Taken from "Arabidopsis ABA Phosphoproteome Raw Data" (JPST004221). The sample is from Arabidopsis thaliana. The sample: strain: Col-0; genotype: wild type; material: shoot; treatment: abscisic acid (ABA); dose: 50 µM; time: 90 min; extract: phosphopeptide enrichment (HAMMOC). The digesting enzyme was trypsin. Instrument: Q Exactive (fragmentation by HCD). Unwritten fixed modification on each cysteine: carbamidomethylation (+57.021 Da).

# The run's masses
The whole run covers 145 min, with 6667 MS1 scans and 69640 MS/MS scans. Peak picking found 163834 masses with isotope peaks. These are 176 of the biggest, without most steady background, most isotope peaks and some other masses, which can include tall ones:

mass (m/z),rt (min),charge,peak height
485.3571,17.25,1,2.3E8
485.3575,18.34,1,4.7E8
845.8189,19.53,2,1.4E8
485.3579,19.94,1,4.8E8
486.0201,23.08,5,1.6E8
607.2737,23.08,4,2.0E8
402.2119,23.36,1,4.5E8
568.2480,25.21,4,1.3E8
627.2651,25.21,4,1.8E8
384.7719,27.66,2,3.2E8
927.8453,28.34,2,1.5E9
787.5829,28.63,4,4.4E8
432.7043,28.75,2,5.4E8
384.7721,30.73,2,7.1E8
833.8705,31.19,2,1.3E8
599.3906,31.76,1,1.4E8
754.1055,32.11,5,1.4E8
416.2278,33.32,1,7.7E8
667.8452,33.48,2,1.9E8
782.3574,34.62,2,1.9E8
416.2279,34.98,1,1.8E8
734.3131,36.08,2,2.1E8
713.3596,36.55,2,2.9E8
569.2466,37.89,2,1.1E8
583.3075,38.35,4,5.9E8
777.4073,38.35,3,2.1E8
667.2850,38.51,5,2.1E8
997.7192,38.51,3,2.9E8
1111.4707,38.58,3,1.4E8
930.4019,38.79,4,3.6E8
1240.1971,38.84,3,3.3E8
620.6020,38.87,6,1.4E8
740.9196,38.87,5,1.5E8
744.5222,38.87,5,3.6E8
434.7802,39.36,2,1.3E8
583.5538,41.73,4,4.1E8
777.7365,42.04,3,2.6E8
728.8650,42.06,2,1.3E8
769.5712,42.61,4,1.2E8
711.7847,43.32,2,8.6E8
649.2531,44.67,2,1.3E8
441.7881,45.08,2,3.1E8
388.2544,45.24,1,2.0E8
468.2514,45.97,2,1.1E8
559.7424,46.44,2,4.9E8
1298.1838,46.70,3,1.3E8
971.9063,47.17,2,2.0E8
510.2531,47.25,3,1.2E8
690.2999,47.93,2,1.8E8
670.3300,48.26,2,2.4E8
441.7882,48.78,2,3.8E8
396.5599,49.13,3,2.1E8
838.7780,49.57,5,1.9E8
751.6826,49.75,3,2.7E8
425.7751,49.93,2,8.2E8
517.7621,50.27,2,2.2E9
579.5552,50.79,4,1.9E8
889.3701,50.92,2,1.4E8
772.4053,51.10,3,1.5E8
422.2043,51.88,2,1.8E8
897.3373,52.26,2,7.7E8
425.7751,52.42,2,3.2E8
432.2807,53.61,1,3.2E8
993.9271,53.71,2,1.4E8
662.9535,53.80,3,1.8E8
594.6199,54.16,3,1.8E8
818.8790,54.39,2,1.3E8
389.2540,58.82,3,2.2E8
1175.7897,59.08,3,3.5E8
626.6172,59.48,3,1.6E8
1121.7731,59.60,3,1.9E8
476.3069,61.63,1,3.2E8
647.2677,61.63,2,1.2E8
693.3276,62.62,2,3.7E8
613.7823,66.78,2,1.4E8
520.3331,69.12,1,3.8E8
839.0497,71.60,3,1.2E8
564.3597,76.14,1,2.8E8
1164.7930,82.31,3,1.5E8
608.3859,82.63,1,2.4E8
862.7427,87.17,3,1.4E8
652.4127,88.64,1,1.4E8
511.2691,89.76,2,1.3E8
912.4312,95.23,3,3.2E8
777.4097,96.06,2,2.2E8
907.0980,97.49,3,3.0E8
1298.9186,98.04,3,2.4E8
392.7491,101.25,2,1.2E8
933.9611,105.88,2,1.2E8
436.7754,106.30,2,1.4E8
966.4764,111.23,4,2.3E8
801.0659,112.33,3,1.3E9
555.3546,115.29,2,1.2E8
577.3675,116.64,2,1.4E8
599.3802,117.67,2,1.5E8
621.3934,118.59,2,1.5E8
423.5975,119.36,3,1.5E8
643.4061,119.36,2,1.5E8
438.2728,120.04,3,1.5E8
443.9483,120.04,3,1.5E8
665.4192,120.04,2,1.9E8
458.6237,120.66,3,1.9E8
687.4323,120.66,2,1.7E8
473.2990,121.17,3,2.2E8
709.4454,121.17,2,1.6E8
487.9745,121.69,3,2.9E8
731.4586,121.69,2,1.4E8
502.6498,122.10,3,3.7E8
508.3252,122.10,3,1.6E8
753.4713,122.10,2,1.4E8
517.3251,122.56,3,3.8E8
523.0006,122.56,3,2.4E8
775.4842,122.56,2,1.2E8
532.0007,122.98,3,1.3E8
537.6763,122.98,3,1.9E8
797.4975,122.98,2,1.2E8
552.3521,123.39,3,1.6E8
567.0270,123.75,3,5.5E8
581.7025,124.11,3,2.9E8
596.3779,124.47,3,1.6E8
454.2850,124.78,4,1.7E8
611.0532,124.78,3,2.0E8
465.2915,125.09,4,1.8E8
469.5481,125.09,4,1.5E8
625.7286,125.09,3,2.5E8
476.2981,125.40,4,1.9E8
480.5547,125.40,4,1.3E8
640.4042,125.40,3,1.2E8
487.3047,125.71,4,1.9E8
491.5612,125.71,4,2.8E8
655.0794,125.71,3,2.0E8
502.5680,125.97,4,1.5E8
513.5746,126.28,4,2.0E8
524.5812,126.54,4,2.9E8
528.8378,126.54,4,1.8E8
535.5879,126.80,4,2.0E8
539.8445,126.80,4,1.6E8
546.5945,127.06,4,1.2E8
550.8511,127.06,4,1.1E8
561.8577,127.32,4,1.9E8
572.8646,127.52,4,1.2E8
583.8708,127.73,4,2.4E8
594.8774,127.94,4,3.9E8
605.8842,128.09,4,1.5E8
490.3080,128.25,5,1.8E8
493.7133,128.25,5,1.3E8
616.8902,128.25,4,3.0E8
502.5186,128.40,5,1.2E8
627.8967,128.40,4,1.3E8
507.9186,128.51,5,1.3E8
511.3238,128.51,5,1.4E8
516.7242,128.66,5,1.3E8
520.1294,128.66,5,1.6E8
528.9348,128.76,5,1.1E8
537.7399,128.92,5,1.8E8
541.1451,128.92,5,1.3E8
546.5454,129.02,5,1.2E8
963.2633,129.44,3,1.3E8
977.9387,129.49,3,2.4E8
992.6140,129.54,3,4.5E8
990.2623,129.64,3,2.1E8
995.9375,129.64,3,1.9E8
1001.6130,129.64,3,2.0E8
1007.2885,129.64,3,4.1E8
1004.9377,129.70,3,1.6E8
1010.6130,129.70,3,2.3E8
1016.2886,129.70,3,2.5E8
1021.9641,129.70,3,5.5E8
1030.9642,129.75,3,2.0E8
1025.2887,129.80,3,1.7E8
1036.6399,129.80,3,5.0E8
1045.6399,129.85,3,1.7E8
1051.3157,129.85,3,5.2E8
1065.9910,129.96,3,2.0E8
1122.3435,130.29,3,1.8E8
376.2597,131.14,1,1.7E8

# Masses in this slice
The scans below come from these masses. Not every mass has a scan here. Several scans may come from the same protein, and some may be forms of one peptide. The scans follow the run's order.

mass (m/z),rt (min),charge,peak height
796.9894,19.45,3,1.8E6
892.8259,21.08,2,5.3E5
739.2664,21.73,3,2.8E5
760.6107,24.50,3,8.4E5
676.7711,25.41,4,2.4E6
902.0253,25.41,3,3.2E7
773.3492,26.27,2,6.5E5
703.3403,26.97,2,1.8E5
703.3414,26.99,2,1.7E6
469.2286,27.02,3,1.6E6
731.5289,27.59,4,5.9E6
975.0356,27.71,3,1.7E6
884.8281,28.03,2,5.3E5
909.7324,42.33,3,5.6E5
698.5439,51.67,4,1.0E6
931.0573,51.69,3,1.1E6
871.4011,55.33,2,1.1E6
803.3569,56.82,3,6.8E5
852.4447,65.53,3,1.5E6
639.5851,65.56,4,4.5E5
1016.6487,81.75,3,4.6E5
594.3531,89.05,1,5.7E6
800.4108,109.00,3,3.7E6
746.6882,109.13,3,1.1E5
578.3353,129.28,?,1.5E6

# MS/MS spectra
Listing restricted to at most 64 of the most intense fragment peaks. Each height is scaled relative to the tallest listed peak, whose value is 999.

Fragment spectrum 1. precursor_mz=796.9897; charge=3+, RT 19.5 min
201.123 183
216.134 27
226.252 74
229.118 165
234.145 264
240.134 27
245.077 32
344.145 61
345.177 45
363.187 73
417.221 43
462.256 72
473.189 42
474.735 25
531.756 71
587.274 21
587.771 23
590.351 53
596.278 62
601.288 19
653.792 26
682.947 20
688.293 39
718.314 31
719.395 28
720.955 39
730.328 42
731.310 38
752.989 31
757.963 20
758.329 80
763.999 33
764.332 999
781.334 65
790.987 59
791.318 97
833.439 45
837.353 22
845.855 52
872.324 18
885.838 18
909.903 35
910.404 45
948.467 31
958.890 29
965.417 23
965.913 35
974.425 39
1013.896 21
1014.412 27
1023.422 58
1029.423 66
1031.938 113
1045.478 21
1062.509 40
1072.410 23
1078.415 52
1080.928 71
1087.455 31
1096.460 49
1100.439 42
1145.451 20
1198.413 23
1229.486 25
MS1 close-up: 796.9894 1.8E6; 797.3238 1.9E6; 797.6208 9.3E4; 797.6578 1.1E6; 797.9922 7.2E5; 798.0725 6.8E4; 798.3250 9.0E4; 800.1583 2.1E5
Possible peptides:
#1 VEDEKEGS(ph)EDENDNEKVESK (0.99)
Peak assignments: 234.145: y(2), 363.187: y(3), 462.256: y(4), 590.351: y(5), 719.395: y(6), 833.439: y(7), 417.221: y(7)^2, 948.467: y(8), 474.735: y(8)^2, 1062.509: y(9), 531.756: y(9)^2, 596.278: y(10)^2, 653.792: y(11)^2, 718.314: y(12)^2, 958.890: y(16)^2, 1023.422: y(17)^2, 1080.928: y(18)^2, 720.955: y(18)^3, 1145.451: y(19)^2, 229.118: b(2), 344.145: b(3), 473.189: b(4), 601.288: b(5), 730.328: b(6), 1198.413: b(10), 1013.896: b(17)^2, 1078.415: b(18)^2, 216.134: y(2)-18, 345.177: y(3)-18, 1045.478: y(9)-17, 587.274: y(10)-18^2, 587.771: y(10)-17^2, 781.334: y(14)-98^2, 845.855: y(15)-98^2, 885.838: y(15)-18^2, 909.903: y(16)-98^2, 974.425: y(17)-98^2, 1014.412: y(17)-18^2, 1031.938: y(18)-98^2, 1072.410: y(18)-17^2, 1096.460: y(19)-98^2, 1100.439: b(10)-98, 1229.486: b(11)-98, 1029.423: b(18)-98^2, 201.123: a(2), 764.332: prec-98^3, 790.987: prec-18^3, 791.318: prec-17^3, 245.077: int. ED, 910.404: y(16)-98^2 isotope

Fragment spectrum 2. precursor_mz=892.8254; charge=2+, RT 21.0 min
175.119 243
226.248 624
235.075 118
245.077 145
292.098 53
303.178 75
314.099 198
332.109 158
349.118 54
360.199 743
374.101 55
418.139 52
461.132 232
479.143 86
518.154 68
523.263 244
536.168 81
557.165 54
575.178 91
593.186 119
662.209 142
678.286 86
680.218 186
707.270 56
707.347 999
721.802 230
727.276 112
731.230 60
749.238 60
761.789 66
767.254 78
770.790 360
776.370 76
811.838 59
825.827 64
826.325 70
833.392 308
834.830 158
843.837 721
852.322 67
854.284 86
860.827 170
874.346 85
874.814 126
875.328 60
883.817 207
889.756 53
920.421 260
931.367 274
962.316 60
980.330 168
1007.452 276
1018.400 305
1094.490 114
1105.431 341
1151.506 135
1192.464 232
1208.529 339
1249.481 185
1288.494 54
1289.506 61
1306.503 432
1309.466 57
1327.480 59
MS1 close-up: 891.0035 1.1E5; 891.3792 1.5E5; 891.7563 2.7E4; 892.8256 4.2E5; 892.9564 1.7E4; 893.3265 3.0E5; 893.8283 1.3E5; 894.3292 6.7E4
Possible peptides:
#1 DESM(ox)GGSSSGS(ph)PSYGQR (0.99)
Peak assignments: 175.119: y(1), 303.178: y(2), 360.199: y(3), 523.263: y(4), 707.347: y(6), 874.346: y(7), 931.367: y(8), 1018.400: y(9), 1105.431: y(10), 1192.464: y(11), 1249.481: y(12), 1306.503: y(13), 727.276: y(14)^2, 770.790: y(15)^2, 245.077: b(2), 332.109: b(3), 479.143: b(4), 536.168: b(5), 593.186: b(6), 680.218: b(7), 767.254: b(8), 854.284: b(9), 776.370: y(7)-98, 833.392: y(8)-98, 920.421: y(9)-98, 1007.452: y(10)-98, 1094.490: y(11)-98, 1151.506: y(12)-98, 1208.529: y(13)-98, 1288.494: y(13)-18, 678.286: y(14)-98^2, 721.802: y(15)-98^2, 761.789: y(15)-18^2, 314.099: b(3)-18, 461.132: b(4)-18, 518.154: b(5)-18, 575.178: b(6)-18, 662.209: b(7)-18, 749.238: b(8)-18, 980.330: b(11)-98, 1327.480: b(14)-98, 843.837: prec-98^2, 860.827: prec-64^2, 883.817: prec-18^2, 235.075: int. SM(ox), 292.098: int. SM(ox)G, 349.118: int. SM(ox)GG, 1289.506: y(13)-18 isotope

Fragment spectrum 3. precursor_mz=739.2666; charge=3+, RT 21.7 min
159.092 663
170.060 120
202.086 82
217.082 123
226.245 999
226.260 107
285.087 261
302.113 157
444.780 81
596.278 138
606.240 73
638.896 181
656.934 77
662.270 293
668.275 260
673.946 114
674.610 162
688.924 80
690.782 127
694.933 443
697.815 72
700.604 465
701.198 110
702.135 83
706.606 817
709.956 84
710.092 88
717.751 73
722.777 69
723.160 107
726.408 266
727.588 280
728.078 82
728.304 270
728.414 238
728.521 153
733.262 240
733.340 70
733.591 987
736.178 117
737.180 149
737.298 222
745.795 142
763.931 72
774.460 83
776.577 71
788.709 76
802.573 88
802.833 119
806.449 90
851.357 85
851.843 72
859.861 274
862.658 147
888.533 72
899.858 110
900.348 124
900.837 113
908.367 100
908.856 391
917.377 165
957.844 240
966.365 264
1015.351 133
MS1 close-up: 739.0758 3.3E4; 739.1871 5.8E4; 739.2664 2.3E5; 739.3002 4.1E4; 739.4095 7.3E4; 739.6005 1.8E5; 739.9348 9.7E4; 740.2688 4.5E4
Possible peptides:
#1 WDGGNDSSRHSSS(ph)S(ph)SGNYR (0.10)
#2 WDGGNDSSRHSS(ph)S(ph)SSGNYR (0.10)
#3 WDGGNDSSRHS(ph)SSS(ph)SGNYR (0.10)
#4 WDGGNDSSRHS(ph)SS(ph)SSGNYR (0.10)
#5 anything else (0.60)
Peak assignments (best match): 596.278: y(5), 900.837: y(15)^2, 957.844: y(17)^2, 638.896: y(17)^3, 1015.351: y(18)^2, 302.113: b(2), 737.298: y(13)-98^2, 851.843: y(15)-98^2, 908.856: y(17)-98^2, 966.365: y(18)-98^2, 706.606: prec-98^3, 733.262: prec-18^3, 733.591: prec-17^3, 159.092: imm. W

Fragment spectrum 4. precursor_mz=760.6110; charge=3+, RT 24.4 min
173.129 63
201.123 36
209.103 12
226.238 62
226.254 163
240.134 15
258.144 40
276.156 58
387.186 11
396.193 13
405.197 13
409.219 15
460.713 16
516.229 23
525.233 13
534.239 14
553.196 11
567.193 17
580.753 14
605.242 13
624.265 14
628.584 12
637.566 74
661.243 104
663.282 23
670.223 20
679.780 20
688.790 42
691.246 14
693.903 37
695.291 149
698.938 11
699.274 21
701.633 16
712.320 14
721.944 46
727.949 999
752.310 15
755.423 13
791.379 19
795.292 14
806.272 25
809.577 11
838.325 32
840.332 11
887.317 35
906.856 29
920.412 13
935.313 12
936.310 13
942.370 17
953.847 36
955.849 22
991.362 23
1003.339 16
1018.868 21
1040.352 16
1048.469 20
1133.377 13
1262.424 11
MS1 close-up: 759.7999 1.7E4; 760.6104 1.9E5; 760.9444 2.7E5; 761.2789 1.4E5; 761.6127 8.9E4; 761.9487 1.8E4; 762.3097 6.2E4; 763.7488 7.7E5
Possible peptides:
#1 SLAHS(ph)DDES(ph)EEEKEEEEK (0.99)
Peak assignments: 276.156: y(2), 405.197: y(3), 534.239: y(4), 663.282: y(5), 791.379: y(6), 396.193: y(6)^2, 920.412: y(7), 460.713: y(7)^2, 525.233: y(8)^2, 795.292: y(12)^2, 936.310: y(14)^2, 670.223: y(15)^3, 1040.352: y(16)^2, 693.903: y(16)^3, 201.123: b(2), 409.219: b(4), 691.246: b(6), 806.272: b(7), 935.313: b(8), 258.144: y(2)-18, 387.186: y(3)-18, 516.229: y(4)-18, 580.753: y(9)-18^2, 624.265: y(10)-98^2, 688.790: y(11)-98^2, 887.317: y(14)-98^2, 955.849: y(15)-98^2, 991.362: y(16)-98^2, 1133.377: b(10)-98, 567.193: b(10)-98^2, 1262.424: b(11)-98, 953.847: b(16)-98^2, 173.129: a(2), 727.949: prec-98^3, 209.103: int. AH

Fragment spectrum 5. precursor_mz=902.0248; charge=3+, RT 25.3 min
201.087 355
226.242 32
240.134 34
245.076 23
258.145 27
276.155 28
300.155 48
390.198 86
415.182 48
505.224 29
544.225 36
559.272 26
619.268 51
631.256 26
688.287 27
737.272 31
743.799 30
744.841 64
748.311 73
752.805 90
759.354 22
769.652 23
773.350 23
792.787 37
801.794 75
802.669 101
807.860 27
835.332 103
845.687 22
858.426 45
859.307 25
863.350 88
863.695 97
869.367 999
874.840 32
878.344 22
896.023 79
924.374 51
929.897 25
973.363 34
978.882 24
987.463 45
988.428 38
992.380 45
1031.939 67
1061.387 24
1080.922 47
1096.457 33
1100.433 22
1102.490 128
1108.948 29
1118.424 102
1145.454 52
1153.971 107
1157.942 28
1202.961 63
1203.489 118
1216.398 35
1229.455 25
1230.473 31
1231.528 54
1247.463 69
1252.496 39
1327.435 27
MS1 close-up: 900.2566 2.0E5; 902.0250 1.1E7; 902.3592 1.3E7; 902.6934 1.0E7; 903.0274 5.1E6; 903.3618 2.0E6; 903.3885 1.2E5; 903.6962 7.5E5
Possible peptides:
#1 AEVDESKVEDEKEGS(ph)EDENDNEK (0.99)
Peak assignments: 276.155: y(2), 390.198: y(3), 505.224: y(4), 619.268: y(5), 748.311: y(6), 992.380: y(8), 1216.398: y(10), 737.272: y(12)^2, 801.794: y(13)^2, 859.307: y(14)^2, 973.363: y(16)^2, 1080.922: y(18)^2, 1145.454: y(19)^2, 1202.961: y(20)^2, 1252.496: y(21)^2, 835.332: y(21)^3, 878.344: y(22)^3, 201.087: b(2), 300.155: b(3), 415.182: b(4), 544.225: b(5), 631.256: b(6), 759.354: b(7), 858.426: b(8), 987.463: b(9), 1102.490: b(10), 1231.528: b(11), 744.841: b(13)^2, 773.350: b(14)^2, 978.882: b(17)^2, 1100.433: b(19)^2, 1157.942: b(20)^2, 258.145: y(2)-18, 1118.424: y(10)-98, 1247.463: y(11)-98, 1327.435: y(11)-18, 688.287: y(12)-98^2, 752.805: y(13)-98^2, 792.787: y(13)-18^2, 874.840: y(15)-98^2, 924.374: y(16)-98^2, 988.428: y(17)-98^2, 1031.939: y(18)-98^2, 1096.457: y(19)-98^2, 1153.971: y(20)-98^2, 807.860: b(15)-98^2, 929.897: b(17)-98^2, 1108.948: b(20)-98^2, 869.367: prec-98^3, 896.023: prec-18^3, 245.076: int. DE

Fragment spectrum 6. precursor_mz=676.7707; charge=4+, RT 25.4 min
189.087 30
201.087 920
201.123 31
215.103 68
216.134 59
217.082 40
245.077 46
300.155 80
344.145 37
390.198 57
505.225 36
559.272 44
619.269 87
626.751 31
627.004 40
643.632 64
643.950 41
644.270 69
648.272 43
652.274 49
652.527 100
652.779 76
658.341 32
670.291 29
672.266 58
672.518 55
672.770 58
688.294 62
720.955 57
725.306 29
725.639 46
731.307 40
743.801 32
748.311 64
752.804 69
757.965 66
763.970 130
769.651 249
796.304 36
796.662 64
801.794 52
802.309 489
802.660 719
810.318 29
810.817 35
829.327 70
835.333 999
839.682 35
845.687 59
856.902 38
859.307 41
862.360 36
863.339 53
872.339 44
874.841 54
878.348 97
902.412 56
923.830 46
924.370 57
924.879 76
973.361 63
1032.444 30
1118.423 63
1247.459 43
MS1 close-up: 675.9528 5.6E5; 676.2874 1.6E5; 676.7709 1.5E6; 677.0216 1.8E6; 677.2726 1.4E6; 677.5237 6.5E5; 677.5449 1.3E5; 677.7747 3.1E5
The same neutral mass as scan 5, in a different charge state and at about the same time. The peaks in common include scan 5's y(4), y(5), y(6), y(13)^2, y(14)^2, y(16)^2, y(21)^3 and y(22)^3.
Possible peptides:
#1 AEVDESKVEDEKEGS(ph)EDENDNEK (0.99)
Peak assignments: 390.198: y(3), 505.225: y(4), 619.269: y(5), 748.311: y(6), 863.339: y(7), 801.794: y(13)^2, 859.307: y(14)^2, 923.830: y(15)^2, 973.361: y(16)^2, 720.955: y(18)^3, 763.970: y(19)^3, 802.309: y(20)^3, 835.333: y(21)^3, 626.751: y(21)^4, 878.348: y(22)^3, 201.087: b(2), 300.155: b(3), 1118.423: y(10)-98, 1247.459: y(11)-98, 752.804: y(13)-98^2, 874.841: y(15)-98^2, 924.370: y(16)-98^2, 652.274: prec-98^4, 672.266: prec-18^4, 672.518: prec-17^4, 189.087: int. ES-28, 215.103: int. VD, 216.134: int. SK, 217.082: int. ES, 245.077: int. DE, 344.145: int. EVD, 627.004: y(21)^4 isotope, 652.527: prec-98^4 isotope, 652.779: prec-98^4 2nd isotope, 672.770: prec-17^4 isotope, 924.879: y(16)-98^2 isotope

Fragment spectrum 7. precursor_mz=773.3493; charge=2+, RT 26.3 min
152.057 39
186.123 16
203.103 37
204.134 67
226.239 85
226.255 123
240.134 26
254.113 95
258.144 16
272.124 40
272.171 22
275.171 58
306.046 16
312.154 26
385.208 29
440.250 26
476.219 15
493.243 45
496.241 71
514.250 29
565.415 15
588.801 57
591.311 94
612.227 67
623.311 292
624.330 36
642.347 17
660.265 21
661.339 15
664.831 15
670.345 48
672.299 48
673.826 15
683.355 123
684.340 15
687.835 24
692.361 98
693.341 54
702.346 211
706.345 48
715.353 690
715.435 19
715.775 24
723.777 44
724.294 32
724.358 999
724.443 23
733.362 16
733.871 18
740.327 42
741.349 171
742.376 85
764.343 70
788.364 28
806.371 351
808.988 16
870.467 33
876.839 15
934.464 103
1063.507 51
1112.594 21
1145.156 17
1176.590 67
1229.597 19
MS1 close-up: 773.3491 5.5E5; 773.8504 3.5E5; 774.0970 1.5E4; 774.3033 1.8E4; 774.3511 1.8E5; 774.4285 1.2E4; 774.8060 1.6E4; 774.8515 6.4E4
Possible peptides:
#1 TTS(ph)LEKPSEAM(ox)AGK (0.99)
Peak assignments: 204.134: y(2), 275.171: y(3), 493.243: y(5), 806.371: y(8), 934.464: y(9), 1063.507: y(10), 1176.590: y(11), 588.801: y(11)^2, 672.299: y(12)^2, 203.103: b(2), 612.227: b(5), 740.327: b(6), 186.123: y(2)-18, 258.144: y(3)-17, 476.219: y(5)-17, 742.376: y(8)-64, 788.364: y(8)-18, 870.467: y(9)-64, 1112.594: y(11)-64, 623.311: y(12)-98^2, 272.124: b(3)-98, 385.208: b(4)-98, 514.250: b(5)-98, 642.347: b(6)-98, 724.358: prec-98^2, 741.349: prec-64^2, 764.343: prec-18^2

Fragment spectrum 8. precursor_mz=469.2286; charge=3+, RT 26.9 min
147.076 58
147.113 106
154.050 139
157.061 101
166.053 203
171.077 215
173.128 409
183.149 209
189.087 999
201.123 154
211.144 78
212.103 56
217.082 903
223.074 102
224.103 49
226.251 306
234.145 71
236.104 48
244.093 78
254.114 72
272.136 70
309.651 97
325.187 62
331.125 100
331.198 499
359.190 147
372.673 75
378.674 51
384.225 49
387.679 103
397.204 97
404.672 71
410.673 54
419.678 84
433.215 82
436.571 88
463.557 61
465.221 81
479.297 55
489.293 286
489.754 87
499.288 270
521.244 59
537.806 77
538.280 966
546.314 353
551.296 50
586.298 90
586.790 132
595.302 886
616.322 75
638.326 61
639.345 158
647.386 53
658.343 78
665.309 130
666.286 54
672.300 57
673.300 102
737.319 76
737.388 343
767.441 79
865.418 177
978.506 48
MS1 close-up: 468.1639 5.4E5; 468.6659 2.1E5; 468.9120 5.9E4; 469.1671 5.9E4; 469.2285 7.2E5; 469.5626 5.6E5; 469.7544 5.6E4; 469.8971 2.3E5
Possible peptides:
#1 SENPIKAS(ph)PAPSK (0.99)
Peak assignments: 147.113: y(1), 234.145: y(2), 331.198: y(3), 499.288: y(5), 666.286: y(6), 737.319: y(7), 865.418: y(8), 433.215: y(8)^2, 978.506: y(9), 489.754: y(9)^2, 538.280: y(10)^2, 359.190: y(10)^3, 595.302: y(11)^2, 397.204: y(11)^3, 217.082: b(2), 331.125: b(3), 384.225: y(4)-18, 639.345: y(7)-98, 767.441: y(8)-98, 489.293: y(10)-98^2, 546.314: y(11)-98^2, 586.298: y(11)-18^2, 586.790: y(11)-17^2, 189.087: a(2), 436.571: prec-98^3, 463.557: prec-17^3, 183.149: int. PI-28, 211.144: int. PI, 212.103: int. NP, 244.093: int. EN, 325.187: int. NPI

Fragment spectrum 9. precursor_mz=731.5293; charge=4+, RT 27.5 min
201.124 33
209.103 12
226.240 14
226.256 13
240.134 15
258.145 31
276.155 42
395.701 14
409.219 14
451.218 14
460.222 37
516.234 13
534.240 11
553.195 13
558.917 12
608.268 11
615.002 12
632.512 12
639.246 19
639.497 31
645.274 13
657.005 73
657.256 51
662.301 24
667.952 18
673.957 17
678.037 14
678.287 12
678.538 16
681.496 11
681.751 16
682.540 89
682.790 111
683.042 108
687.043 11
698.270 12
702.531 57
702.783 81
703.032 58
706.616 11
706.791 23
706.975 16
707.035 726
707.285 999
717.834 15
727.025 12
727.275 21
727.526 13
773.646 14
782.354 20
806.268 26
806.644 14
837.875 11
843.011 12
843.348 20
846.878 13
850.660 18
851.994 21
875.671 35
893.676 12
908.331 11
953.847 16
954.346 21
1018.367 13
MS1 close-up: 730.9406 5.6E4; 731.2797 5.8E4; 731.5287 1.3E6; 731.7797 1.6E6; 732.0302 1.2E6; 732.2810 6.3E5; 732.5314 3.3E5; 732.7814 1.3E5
Compared with scan 4, the neutral mass is about 643.28 Da heavier. Shared peaks include scan 4's b(2), b(4), b(7), y(2) and y(4). Moved by the same mass, divided by the ion's charge: that scan's y(6)^2 to 717.834 (y(11)^2 here), y(7)^2 to 782.354 (y(12)^2 here), y(8)^2 to 846.878 (y(13)^2 here), y(16)^3 to 908.331 (y(21)^3 here).
Possible peptides:
#1 SLAHS(ph)DDES(ph)EEEKEEEEKQEEEK (0.95)
Peak assignments: 276.155: y(2), 534.240: y(4), 662.301: y(5), 395.701: y(6)^2, 460.222: y(7)^2, 717.834: y(11)^2, 782.354: y(12)^2, 846.878: y(13)^2, 706.616: y(16)^3, 908.331: y(21)^3, 681.496: y(21)^4, 201.124: b(2), 409.219: b(4), 806.268: b(7), 258.145: y(2)-18, 516.234: y(4)-18, 645.274: y(5)-17, 451.218: y(7)-18^2, 837.875: y(13)-18^2, 953.847: b(16)-98^2, 1018.367: b(17)-98^2, 707.035: prec-98^4, 727.025: prec-18^4, 727.275: prec-17^4, 681.751: y(21)^4 isotope, 707.285: prec-98^4 isotope, 727.526: prec-17^4 isotope, 954.346: b(16)-98^2 isotope

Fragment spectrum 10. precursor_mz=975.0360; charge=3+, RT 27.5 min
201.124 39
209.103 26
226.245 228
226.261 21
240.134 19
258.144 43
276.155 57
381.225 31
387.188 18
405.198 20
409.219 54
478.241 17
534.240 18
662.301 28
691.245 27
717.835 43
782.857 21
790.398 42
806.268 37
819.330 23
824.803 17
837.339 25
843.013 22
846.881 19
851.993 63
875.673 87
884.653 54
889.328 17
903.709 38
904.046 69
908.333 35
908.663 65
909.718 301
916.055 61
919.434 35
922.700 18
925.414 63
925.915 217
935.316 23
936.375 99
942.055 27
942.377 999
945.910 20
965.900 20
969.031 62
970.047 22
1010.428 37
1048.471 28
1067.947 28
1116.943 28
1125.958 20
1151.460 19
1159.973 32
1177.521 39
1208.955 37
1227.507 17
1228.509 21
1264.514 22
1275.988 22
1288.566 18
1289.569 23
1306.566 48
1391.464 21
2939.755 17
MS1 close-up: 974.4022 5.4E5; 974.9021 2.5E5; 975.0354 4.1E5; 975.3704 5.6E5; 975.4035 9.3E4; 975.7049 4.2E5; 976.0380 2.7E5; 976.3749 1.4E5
The same neutral mass as scan 9, in a different charge state and at about the same time. Recurring here: that scan's b(4), b(7), y(2), y(4), y(5), y(11)^2, y(13)^2 and y(21)^3.
Possible peptides:
#1 SLAHS(ph)DDES(ph)EEEKEEEEKQEEEK (0.99)
Peak assignments: 276.155: y(2), 405.198: y(3), 534.240: y(4), 662.301: y(5), 790.398: y(6), 919.434: y(7), 1048.471: y(8), 1177.521: y(9), 1306.566: y(10), 717.835: y(11)^2, 846.881: y(13)^2, 1116.943: y(17)^2, 884.653: y(20)^3, 908.333: y(21)^3, 201.124: b(2), 409.219: b(4), 691.245: b(6), 806.268: b(7), 935.316: b(8), 258.144: y(2)-18, 387.188: y(3)-18, 1288.566: y(10)-18, 945.910: y(15)-98^2, 1010.428: y(16)-98^2, 1067.947: y(17)-98^2, 1208.955: y(19)-98^2, 478.241: b(5)-98, 837.339: b(8)-98, 1391.464: b(12)-98, 824.803: b(14)-98^2, 889.328: b(15)-98^2, 381.225: a(4), 942.377: prec-98^3, 969.031: prec-18^3, 209.103: int. AH, 908.663: y(21)^3 isotope, 1289.569: y(10)-18 isotope

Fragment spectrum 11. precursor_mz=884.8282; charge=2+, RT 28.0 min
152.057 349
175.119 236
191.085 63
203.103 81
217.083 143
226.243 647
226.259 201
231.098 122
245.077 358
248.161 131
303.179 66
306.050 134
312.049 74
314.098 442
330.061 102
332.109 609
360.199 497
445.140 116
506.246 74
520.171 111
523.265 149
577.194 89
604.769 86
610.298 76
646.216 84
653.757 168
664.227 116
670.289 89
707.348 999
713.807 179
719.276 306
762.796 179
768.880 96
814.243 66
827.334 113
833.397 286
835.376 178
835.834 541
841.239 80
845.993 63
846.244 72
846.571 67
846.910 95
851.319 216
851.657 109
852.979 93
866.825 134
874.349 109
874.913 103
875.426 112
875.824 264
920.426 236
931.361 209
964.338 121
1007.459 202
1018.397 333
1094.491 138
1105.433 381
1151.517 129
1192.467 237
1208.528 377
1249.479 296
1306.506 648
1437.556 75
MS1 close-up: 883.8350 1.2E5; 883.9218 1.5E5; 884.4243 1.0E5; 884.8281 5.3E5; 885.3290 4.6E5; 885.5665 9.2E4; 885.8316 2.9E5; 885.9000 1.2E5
Compared with scan 2, this peptide measures about 15.99 Da lighter. Shared peaks include scan 2's y(6), y(7), y(8), y(9), y(10), y(11), y(12) and y(13). Shifted by that mass, divided by the ion's charge: scan 2's b(5) to 520.171, b(6) to 577.194, b(7) to 664.227, y(14)^2 to 719.276, y(15)^2 to 762.796.
Possible peptides:
#1 DESMGGSSSGS(ph)PSYGQR (0.99)
Peak assignments: 175.119: y(1), 303.179: y(2), 360.199: y(3), 523.265: y(4), 610.298: y(5), 707.348: y(6), 874.349: y(7), 931.361: y(8), 1018.397: y(9), 1105.433: y(10), 1192.467: y(11), 1249.479: y(12), 1306.506: y(13), 653.757: y(13)^2, 1437.556: y(14), 719.276: y(14)^2, 762.796: y(15)^2, 245.077: b(2), 332.109: b(3), 520.171: b(5), 577.194: b(6), 664.227: b(7), 833.397: y(8)-98, 920.426: y(9)-98, 1007.459: y(10)-98, 1094.491: y(11)-98, 1151.517: y(12)-98, 1208.528: y(13)-98, 604.769: y(13)-98^2, 670.289: y(14)-98^2, 713.807: y(15)-98^2, 314.098: b(3)-18, 445.140: b(4)-18, 646.216: b(7)-18, 964.338: b(11)-98, 217.083: a(2), 835.834: prec-98^2, 875.824: prec-18^2

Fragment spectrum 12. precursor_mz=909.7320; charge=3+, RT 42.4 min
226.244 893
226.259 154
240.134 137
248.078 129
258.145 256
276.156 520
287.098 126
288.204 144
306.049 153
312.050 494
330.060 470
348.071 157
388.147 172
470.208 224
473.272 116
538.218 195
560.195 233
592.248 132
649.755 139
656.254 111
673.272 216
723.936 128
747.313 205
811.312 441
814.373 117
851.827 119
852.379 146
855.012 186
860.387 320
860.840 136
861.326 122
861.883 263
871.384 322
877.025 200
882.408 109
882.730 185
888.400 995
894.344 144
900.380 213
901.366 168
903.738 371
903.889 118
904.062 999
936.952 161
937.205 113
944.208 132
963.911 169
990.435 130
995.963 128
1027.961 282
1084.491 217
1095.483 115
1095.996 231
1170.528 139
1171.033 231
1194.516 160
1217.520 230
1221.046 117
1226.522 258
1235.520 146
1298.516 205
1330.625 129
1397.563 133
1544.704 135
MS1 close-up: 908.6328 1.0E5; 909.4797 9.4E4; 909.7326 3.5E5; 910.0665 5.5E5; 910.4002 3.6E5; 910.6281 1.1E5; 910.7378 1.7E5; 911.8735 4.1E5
Possible peptides:
#1 DGNTGDIKEEGTLVDEDKGTDM(ox)DEK (0.99)
Peak assignments: 276.156: y(2), 538.218: y(4), 811.312: y(7), 470.208: y(8)^2, 592.248: y(10)^2, 1298.516: y(11), 649.755: y(11)^2, 1397.563: y(12), 963.911: y(17)^2, 1027.961: y(18)^2, 1084.491: y(19)^2, 1170.528: y(21)^2, 1221.046: y(22)^2, 814.373: y(22)^3, 852.379: y(23)^3, 871.384: y(24)^3, 287.098: b(3), 388.147: b(4), 560.195: b(6), 673.272: b(7), 1217.520: b(12), 1330.625: b(13), 1544.704: b(15), 1095.483: b(21)^2, 1226.522: b(23)^2, 258.145: y(2)-18, 990.435: y(9)-64, 747.313: y(13)-17^2, 995.963: y(18)-64^2, 656.254: b(7)-17, 888.400: prec-64^3, 903.738: prec-18^3, 904.062: prec-17^3, 1171.033: y(21)^2 isotope

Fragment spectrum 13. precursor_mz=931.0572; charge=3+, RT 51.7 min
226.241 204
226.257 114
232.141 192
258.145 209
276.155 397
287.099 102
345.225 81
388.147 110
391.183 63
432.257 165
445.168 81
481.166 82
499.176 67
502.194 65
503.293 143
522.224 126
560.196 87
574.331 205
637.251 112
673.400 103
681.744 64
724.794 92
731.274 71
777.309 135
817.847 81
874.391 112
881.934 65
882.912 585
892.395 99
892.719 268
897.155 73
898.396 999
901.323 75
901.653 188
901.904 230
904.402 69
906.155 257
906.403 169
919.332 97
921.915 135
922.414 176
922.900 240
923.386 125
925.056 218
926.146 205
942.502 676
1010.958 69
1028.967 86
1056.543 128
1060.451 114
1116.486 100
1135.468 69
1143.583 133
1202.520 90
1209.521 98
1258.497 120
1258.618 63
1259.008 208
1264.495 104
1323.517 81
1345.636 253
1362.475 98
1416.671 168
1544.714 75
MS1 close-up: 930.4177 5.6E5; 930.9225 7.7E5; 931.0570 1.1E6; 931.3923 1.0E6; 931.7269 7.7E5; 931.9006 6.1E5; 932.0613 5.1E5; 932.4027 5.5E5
Relative to scan 12, the neutral mass is about 63.98 Da heavier. Shared peaks include that scan's b(3), b(4), b(6), b(15) and y(2). Moved by the same mass, divided by the ion's charge: that scan's b(23)^2 to 1258.497, y(8)^2 to 502.194, y(11) to 1362.475, y(11)^2 to 681.744, y(21)^2 to 1202.520.
Possible peptides:
#1 DGNTGDIKEEGTLVDEDKGT(ph)DMDEK (0.99)
Peak assignments: 276.155: y(2), 391.183: y(3), 522.224: y(4), 637.251: y(5), 502.194: y(8)^2, 1362.475: y(11), 681.744: y(11)^2, 731.274: y(12)^2, 1202.520: y(21)^2, 892.719: y(24)^3, 287.099: b(3), 388.147: b(4), 445.168: b(5), 560.196: b(6), 1116.486: b(11), 1544.714: b(15), 1135.468: b(21)^2, 1258.497: b(23)^2, 258.145: y(2)-18, 777.309: y(7)-98, 1264.495: y(11)-98, 1010.958: y(18)-98^2, 1028.967: b(20)-98^2, 1209.521: b(23)-98^2, 898.396: prec-98^3, 925.056: prec-18^3, 1259.008: b(23)^2 isotope

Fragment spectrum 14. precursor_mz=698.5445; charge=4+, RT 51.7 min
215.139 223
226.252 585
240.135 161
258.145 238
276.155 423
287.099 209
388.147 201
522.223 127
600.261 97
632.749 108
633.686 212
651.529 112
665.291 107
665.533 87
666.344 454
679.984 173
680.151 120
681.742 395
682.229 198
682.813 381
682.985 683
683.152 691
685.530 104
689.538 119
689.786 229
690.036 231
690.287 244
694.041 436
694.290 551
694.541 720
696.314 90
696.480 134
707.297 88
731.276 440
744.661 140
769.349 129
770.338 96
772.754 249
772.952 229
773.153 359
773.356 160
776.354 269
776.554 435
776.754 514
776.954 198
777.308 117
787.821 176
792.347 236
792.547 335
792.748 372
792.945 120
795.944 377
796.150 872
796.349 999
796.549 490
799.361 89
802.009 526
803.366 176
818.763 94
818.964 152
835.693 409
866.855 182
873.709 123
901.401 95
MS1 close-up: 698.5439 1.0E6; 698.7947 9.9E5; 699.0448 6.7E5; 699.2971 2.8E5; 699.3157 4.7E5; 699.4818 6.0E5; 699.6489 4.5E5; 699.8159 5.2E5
Same neutral mass as scan 13, at another charge and at about the same time. The peaks in common include that scan's b(3), b(4), y(2), y(4), y(11)^2 and y(12)^2.
Possible peptides:
#1 DGNTGDIKEEGTLVDEDKGT(ph)DMDEK (0.90)
Peak assignments: 276.155: y(2), 522.223: y(4), 681.742: y(11)^2, 731.276: y(12)^2, 787.821: y(13)^2, 866.855: y(15)^2, 744.661: y(19)^3, 802.009: y(21)^3, 835.693: y(22)^3, 873.709: y(23)^3, 287.099: b(3), 388.147: b(4), 258.145: y(2)-18, 777.308: y(7)-98, 632.749: y(11)-98^2, 600.261: b(12)-18^2, 694.041: prec-18^4, 694.290: prec-17^4, 694.541: prec-17^4 isotope

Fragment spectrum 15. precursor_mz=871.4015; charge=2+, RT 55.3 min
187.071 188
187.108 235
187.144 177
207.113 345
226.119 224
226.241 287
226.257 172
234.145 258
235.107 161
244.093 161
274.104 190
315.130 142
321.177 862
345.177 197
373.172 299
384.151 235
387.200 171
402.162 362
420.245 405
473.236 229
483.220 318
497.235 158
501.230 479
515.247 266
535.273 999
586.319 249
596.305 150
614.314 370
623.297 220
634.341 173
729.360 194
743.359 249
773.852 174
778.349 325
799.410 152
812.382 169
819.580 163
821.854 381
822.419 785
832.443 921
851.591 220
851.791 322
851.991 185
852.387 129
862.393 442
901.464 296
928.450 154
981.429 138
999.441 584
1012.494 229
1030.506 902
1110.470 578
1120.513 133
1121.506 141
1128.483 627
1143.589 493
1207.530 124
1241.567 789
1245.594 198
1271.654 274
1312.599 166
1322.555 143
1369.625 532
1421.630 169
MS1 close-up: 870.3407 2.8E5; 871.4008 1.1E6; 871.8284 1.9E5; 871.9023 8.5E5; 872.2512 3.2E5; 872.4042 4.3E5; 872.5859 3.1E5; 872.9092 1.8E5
Possible peptides:
#1 VSGEGAIES(ph)PTVDVSSK (0.98)
Peak assignments: 234.145: y(2), 321.177: y(3), 420.245: y(4), 535.273: y(5), 634.341: y(6), 832.443: y(8), 999.441: y(9), 1128.483: y(10), 1241.567: y(11), 1312.599: y(12), 1369.625: y(13), 778.349: y(15)^2, 187.108: b(2), 373.172: b(4), 501.230: b(6), 614.314: b(7), 743.359: b(8), 1207.530: b(12), 1322.555: b(13), 1421.630: b(14), 901.464: y(9)-98, 981.429: y(9)-18, 1030.506: y(10)-98, 1110.470: y(10)-18, 1143.589: y(11)-98, 1271.654: y(13)-98, 729.360: y(15)-98^2, 226.119: b(3)-18, 483.220: b(6)-18, 596.305: b(7)-18, 812.382: b(9)-98, 345.177: a(4), 473.236: a(6), 586.319: a(7), 862.393: prec-18^2, 187.071: int. GE, 244.093: int. GEG, 274.104: int. SGE, 315.130: int. GEGA

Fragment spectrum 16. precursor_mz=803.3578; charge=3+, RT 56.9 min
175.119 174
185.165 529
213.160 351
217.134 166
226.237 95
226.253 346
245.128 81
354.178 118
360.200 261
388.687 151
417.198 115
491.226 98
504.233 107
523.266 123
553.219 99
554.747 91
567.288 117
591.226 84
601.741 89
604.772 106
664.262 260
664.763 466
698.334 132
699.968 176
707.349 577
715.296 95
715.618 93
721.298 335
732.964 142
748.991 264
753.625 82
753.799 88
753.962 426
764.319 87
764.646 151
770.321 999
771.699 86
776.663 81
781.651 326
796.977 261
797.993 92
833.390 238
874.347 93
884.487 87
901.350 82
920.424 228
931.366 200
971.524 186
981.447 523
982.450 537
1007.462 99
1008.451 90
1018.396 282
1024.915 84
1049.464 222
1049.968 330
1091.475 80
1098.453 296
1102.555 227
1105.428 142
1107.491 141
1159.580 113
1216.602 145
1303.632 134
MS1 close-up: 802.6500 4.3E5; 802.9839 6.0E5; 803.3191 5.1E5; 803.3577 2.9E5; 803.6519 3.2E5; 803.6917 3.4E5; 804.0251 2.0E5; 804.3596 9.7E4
Against scan 11, this peptide measures about 639.41 Da heavier. Shared peaks include that scan's y(1), y(3), y(4), y(6), y(7), y(8), y(9) and y(10). Moved by the same mass: that scan's b(2) to 884.487 (b(8) here), b(3) to 971.524 (b(9) here), b(5) to 1159.580 (b(11) here), b(6) to 1216.602 (b(12) here), b(7) to 1303.632 (b(13) here).
Possible peptides:
#1 VLSALRDESMGGSSSGS(ph)PSYGQR (0.99)
Peak assignments: 175.119: y(1), 360.200: y(3), 523.266: y(4), 707.349: y(6), 354.178: y(6)^2, 874.347: y(7), 931.366: y(8), 1018.396: y(9), 1105.428: y(10), 553.219: y(10)^2, 1098.453: y(21)^2, 213.160: b(2), 884.487: b(8), 971.524: b(9), 1102.555: b(10), 1159.580: b(11), 1216.602: b(12), 1303.632: b(13), 388.687: y(7)-98^2, 833.390: y(8)-98, 417.198: y(8)-98^2, 920.424: y(9)-98, 1007.462: y(10)-98, 504.233: y(10)-98^2, 604.772: y(13)-98^2, 1049.464: y(21)-98^2, 185.165: a(2), 1049.968: y(21)-98^2 isotope

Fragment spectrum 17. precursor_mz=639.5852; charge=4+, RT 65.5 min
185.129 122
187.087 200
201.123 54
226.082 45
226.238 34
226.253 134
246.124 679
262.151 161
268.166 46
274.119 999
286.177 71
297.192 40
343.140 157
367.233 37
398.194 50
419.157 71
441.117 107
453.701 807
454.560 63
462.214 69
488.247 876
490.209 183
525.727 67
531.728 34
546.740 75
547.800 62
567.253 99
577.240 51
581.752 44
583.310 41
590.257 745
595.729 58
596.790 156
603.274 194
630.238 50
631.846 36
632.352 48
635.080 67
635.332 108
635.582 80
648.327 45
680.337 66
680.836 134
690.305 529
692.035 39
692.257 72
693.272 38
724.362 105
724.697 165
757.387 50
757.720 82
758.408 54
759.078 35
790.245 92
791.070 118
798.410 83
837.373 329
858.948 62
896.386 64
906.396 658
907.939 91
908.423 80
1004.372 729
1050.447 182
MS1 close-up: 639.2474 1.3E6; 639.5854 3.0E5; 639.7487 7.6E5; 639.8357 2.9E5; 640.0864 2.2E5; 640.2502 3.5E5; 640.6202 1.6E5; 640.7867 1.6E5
Possible peptides:
#1 ALTVVEKPVEEPAPAKPASAS(ph)LDR (0.60)
#2 ALTVVEKPVEEPAPAKPAS(ph)ASLDR (0.30)
Peak assignments (best match): 896.386: y(8), 596.790: y(11)^2, 398.194: y(11)^3, 680.836: y(13)^2, 907.939: y(17)^2, 648.327: y(18)^3, 724.362: y(20)^3, 757.387: y(21)^3, 791.070: y(22)^3, 185.129: b(2), 286.177: b(3), 798.410: y(8)-98, 547.800: y(11)-98^2, 631.846: y(13)-98^2, 858.948: y(17)-98^2, 268.166: b(3)-18, 367.233: b(4)-18, 635.080: prec-18^4, 635.332: prec-17^4, 632.352: y(13)-98^2 isotope, 635.582: prec-17^4 isotope, 724.697: y(20)^3 isotope, 757.720: y(21)^3 isotope

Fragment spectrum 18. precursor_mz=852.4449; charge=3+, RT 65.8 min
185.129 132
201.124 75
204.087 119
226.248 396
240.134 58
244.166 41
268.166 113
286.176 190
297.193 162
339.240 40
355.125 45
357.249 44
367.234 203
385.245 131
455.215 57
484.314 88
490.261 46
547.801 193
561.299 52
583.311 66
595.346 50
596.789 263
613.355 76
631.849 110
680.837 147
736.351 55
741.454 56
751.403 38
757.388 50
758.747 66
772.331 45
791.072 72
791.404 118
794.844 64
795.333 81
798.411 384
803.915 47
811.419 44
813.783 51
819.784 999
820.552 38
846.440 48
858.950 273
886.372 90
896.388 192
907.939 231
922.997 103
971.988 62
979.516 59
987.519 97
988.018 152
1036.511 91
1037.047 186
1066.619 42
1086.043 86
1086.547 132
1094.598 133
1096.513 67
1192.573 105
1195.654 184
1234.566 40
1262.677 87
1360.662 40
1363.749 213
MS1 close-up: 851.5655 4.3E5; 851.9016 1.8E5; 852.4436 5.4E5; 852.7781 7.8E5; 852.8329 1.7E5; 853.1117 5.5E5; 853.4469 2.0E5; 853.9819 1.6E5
Possible peptides:
#1 ALTVVEKPVEEPAPAKPAS(ph)ASLDR (0.99)
Peak assignments: 490.261: y(4), 561.299: y(5), 896.388: y(8), 1192.573: y(11), 596.789: y(11)^2, 1360.662: y(13), 680.837: y(13)^2, 907.939: y(17)^2, 971.988: y(18)^2, 1036.511: y(19)^2, 1086.043: y(20)^2, 757.388: y(21)^3, 791.072: y(22)^3, 185.129: b(2), 286.176: b(3), 385.245: b(4), 484.314: b(5), 613.355: b(6), 741.454: b(7), 1066.619: b(10), 1195.654: b(11), 1363.749: b(13), 798.411: y(8)-98, 1094.598: y(11)-98, 547.801: y(11)-98^2, 1262.677: y(13)-98, 631.849: y(13)-98^2, 736.351: y(14)-18^2, 858.950: y(17)-98^2, 922.997: y(18)-98^2, 987.519: y(19)-98^2, 1037.047: y(20)-98^2, 268.166: b(3)-18, 367.234: b(4)-18, 595.346: b(6)-18, 357.249: a(4), 819.784: prec-98^3, 846.440: prec-18^3, 201.124: int. TV, 240.134: int. APA, 297.193: int. PAK, 455.215: int. PVEE, 791.404: y(22)^3 isotope, 988.018: y(19)-98^2 isotope, 1086.547: y(20)^2 isotope

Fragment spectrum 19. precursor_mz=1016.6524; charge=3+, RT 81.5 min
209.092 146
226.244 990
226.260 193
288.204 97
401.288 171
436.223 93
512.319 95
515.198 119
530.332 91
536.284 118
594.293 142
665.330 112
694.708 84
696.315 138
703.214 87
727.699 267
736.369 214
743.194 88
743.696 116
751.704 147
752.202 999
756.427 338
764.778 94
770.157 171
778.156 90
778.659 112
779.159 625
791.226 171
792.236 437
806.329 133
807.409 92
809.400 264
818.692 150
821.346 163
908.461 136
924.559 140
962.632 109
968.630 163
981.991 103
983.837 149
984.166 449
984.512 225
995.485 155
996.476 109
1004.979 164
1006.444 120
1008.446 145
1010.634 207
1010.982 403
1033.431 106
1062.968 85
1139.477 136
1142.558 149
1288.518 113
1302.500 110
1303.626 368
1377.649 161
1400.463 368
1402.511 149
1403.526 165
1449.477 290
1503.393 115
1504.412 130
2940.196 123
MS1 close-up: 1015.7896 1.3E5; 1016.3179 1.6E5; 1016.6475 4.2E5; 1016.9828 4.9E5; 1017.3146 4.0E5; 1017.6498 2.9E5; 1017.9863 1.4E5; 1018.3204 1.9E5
Possible peptides: unknown

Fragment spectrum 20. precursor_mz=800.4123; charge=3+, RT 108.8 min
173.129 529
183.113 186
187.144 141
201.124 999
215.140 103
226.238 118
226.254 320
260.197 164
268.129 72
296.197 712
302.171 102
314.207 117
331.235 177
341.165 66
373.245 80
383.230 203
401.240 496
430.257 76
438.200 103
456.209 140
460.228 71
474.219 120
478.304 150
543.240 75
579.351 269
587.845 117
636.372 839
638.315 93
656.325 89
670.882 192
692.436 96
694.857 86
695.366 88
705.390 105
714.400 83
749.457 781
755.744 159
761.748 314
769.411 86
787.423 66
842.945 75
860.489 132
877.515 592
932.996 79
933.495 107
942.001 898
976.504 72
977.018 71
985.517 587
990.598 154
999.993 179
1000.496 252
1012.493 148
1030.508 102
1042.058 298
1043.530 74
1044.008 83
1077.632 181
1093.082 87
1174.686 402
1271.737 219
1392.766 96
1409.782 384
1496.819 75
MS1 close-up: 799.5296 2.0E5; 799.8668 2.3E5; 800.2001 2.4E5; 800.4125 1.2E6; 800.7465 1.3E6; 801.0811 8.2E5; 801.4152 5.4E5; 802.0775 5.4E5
Possible peptides:
#1 VTISPTSTSSS(ph)PPSLQGLTFAIK (0.95)
Peak assignments: 260.197: y(2), 331.235: y(3), 478.304: y(4), 579.351: y(5), 692.436: y(6), 749.457: y(7), 877.515: y(8), 990.598: y(9), 1077.632: y(10), 1174.686: y(11), 587.845: y(11)^2, 1271.737: y(12), 636.372: y(12)^2, 999.993: y(19)^2, 201.124: b(2), 314.207: b(3), 401.240: b(4), 787.423: b(8), 860.489: y(8)-17, 430.257: y(8)-18^2, 670.882: y(13)-98^2, 714.400: y(14)-98^2, 183.113: b(2)-18, 296.197: b(3)-18, 383.230: b(4)-18, 769.411: b(8)-18, 1030.508: b(11)-98, 173.129: a(2), 373.245: a(4), 187.144: int. TI-28, 215.140: int. TI, 302.171: int. TIS, 474.219: int. PTSTS, 1000.496: y(19)^2 isotope

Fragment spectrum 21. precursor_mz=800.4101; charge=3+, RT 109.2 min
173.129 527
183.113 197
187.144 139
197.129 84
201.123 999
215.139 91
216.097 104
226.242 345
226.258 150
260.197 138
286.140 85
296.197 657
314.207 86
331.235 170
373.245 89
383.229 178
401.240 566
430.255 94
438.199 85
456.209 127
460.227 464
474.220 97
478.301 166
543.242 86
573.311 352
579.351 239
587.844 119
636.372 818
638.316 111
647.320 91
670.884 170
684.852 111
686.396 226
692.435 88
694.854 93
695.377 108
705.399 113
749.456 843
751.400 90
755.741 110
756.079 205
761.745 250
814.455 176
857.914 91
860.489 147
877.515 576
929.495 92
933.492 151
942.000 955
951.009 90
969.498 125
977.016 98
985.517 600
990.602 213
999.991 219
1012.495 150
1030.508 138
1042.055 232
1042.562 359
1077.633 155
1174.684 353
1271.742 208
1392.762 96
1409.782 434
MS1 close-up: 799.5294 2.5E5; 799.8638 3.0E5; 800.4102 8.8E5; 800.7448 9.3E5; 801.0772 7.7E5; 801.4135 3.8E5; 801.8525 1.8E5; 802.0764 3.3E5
Same precursor as scan 20 and at about the same time. The peaks in common include scan 20's y(8), y(9), y(10), y(11), y(11)^2, y(12), y(12)^2 and y(19)^2.
Possible peptides:
#1 VTISPTSTSSS(ph)PPSLQGLTFAIK (0.80)
#2 VTISPTS(ph)TSSSPPSLQGLTFAIK (0.05)
#3 VTISPTSTS(ph)SSPPSLQGLTFAIK (0.05)
Peak assignments (best match): 260.197: y(2), 331.235: y(3), 478.301: y(4), 579.351: y(5), 692.435: y(6), 749.456: y(7), 877.515: y(8), 990.602: y(9), 1077.633: y(10), 1174.684: y(11), 587.844: y(11)^2, 1271.742: y(12), 636.372: y(12)^2, 999.991: y(19)^2, 201.123: b(2), 314.207: b(3), 401.240: b(4), 860.489: y(8)-17, 430.255: y(8)-18^2, 670.884: y(13)-98^2, 951.009: y(19)-98^2, 183.113: b(2)-18, 296.197: b(3)-18, 383.229: b(4)-18, 1030.508: b(11)-98, 173.129: a(2), 373.245: a(4), 187.144: int. TI-28, 197.129: int. TI-18, 215.139: int. TI, 286.140: int. SPT, 474.220: int. PTSTS

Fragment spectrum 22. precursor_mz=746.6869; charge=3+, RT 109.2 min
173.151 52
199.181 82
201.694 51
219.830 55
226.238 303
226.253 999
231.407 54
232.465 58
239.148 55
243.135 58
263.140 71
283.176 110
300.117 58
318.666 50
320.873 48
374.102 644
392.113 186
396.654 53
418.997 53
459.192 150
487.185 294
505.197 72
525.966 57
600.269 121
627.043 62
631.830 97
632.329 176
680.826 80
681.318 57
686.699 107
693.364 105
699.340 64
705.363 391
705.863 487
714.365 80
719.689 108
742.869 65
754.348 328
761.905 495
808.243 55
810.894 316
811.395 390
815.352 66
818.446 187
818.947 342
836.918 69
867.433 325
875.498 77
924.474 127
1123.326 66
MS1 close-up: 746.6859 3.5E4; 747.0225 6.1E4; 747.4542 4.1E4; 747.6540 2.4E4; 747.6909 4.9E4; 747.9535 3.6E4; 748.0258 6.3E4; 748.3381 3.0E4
Possible peptides:
#1 EDM(ox)LLIFSSFDNRLS(ph)NIK (0.75)
#2 EDM(ox)LLIFS(ph)SFDNRLSNIK (0.10)
#3 EDM(ox)LLIFSS(ph)FDNRLSNIK (0.05)
Peak assignments (best match): 924.474: y(7), 680.826: y(11)^2, 754.348: y(12)^2, 810.894: y(13)^2, 867.433: y(14)^2, 392.113: b(3), 505.197: b(4), 631.830: y(11)-98^2, 705.363: y(12)-98^2, 761.905: y(13)-98^2, 818.446: y(14)-98^2, 374.102: b(3)-18, 487.185: b(4)-18, 600.269: b(5)-18, 705.863: y(12)-98^2 isotope, 811.395: y(13)^2 isotope, 818.947: y(14)-98^2 isotope

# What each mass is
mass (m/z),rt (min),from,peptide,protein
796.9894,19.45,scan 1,VEDEKEGS(ph)EDENDNEKVESK,DEK3
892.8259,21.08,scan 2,DESM(ox)GGSSSGS(ph)PSYGQR,EXO70F1
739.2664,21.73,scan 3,WDGGNDSSRHSSS(ph)S(ph)SGNYR (only a guess),"EXO70F1, if the peptide is right"
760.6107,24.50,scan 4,SLAHS(ph)DDES(ph)EEEKEEEEK,DEK3
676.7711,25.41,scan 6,AEVDESKVEDEKEGS(ph)EDENDNEK,DEK3
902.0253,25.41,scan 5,AEVDESKVEDEKEGS(ph)EDENDNEK,DEK3
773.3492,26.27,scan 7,TTS(ph)LEKPSEAM(ox)AGK,DEK3
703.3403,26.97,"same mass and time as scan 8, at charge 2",SENPIKAS(ph)PAPSK,DEK3
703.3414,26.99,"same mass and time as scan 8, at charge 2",SENPIKAS(ph)PAPSK,DEK3
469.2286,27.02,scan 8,SENPIKAS(ph)PAPSK,DEK3
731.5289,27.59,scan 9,SLAHS(ph)DDES(ph)EEEKEEEEKQEEEK,DEK3
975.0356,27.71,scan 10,SLAHS(ph)DDES(ph)EEEKEEEEKQEEEK,DEK3
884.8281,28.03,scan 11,DESMGGSSSGS(ph)PSYGQR,EXO70F1
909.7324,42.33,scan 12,DGNTGDIKEEGTLVDEDKGTDM(ox)DEK,DEK3
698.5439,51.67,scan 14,DGNTGDIKEEGTLVDEDKGT(ph)DMDEK,DEK3
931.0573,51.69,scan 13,DGNTGDIKEEGTLVDEDKGT(ph)DMDEK,DEK3
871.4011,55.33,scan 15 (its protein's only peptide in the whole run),VSGEGAIES(ph)PTVDVSSK,AXS1 (rests on one peptide)
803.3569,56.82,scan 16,VLSALRDESMGGSSSGS(ph)PSYGQR,EXO70F1
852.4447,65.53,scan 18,ALTVVEKPVEEPAPAKPAS(ph)ASLDR,At3g61260
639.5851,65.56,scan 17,ALTVVEKPVEEPAPAKPASAS(ph)LDR (site uncertain),At3g61260
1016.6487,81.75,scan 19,no label,-
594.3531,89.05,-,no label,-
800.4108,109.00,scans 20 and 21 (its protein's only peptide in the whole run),VTISPTSTSSS(ph)PPSLQGLTFAIK,AMI1 (rests on one peptide)
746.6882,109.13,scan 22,EDM(ox)LLIFSSFDNRLS(ph)NIK (site uncertain),EXO70F1
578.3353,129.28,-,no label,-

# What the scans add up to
- Scans 1, 4, 5, 6, 7, 8, 9, 10, 12, 13 and 14: 7 peptides of DEK domain-containing chromatin-associated protein 3 (DEK3, Q9SUA1). These scans cover residues 16-29, 175-199, 233-259, 515-537 and 647-659 of its 763 residues.
- Scans 2, 11, 16 and 22: 3 peptides of Exocyst subunit Exo70 family protein (EXO70F1, F4K8Y6). These scans cover residues 45-62 and 558-580 of its 683 residues. Scan 3 may belong here too.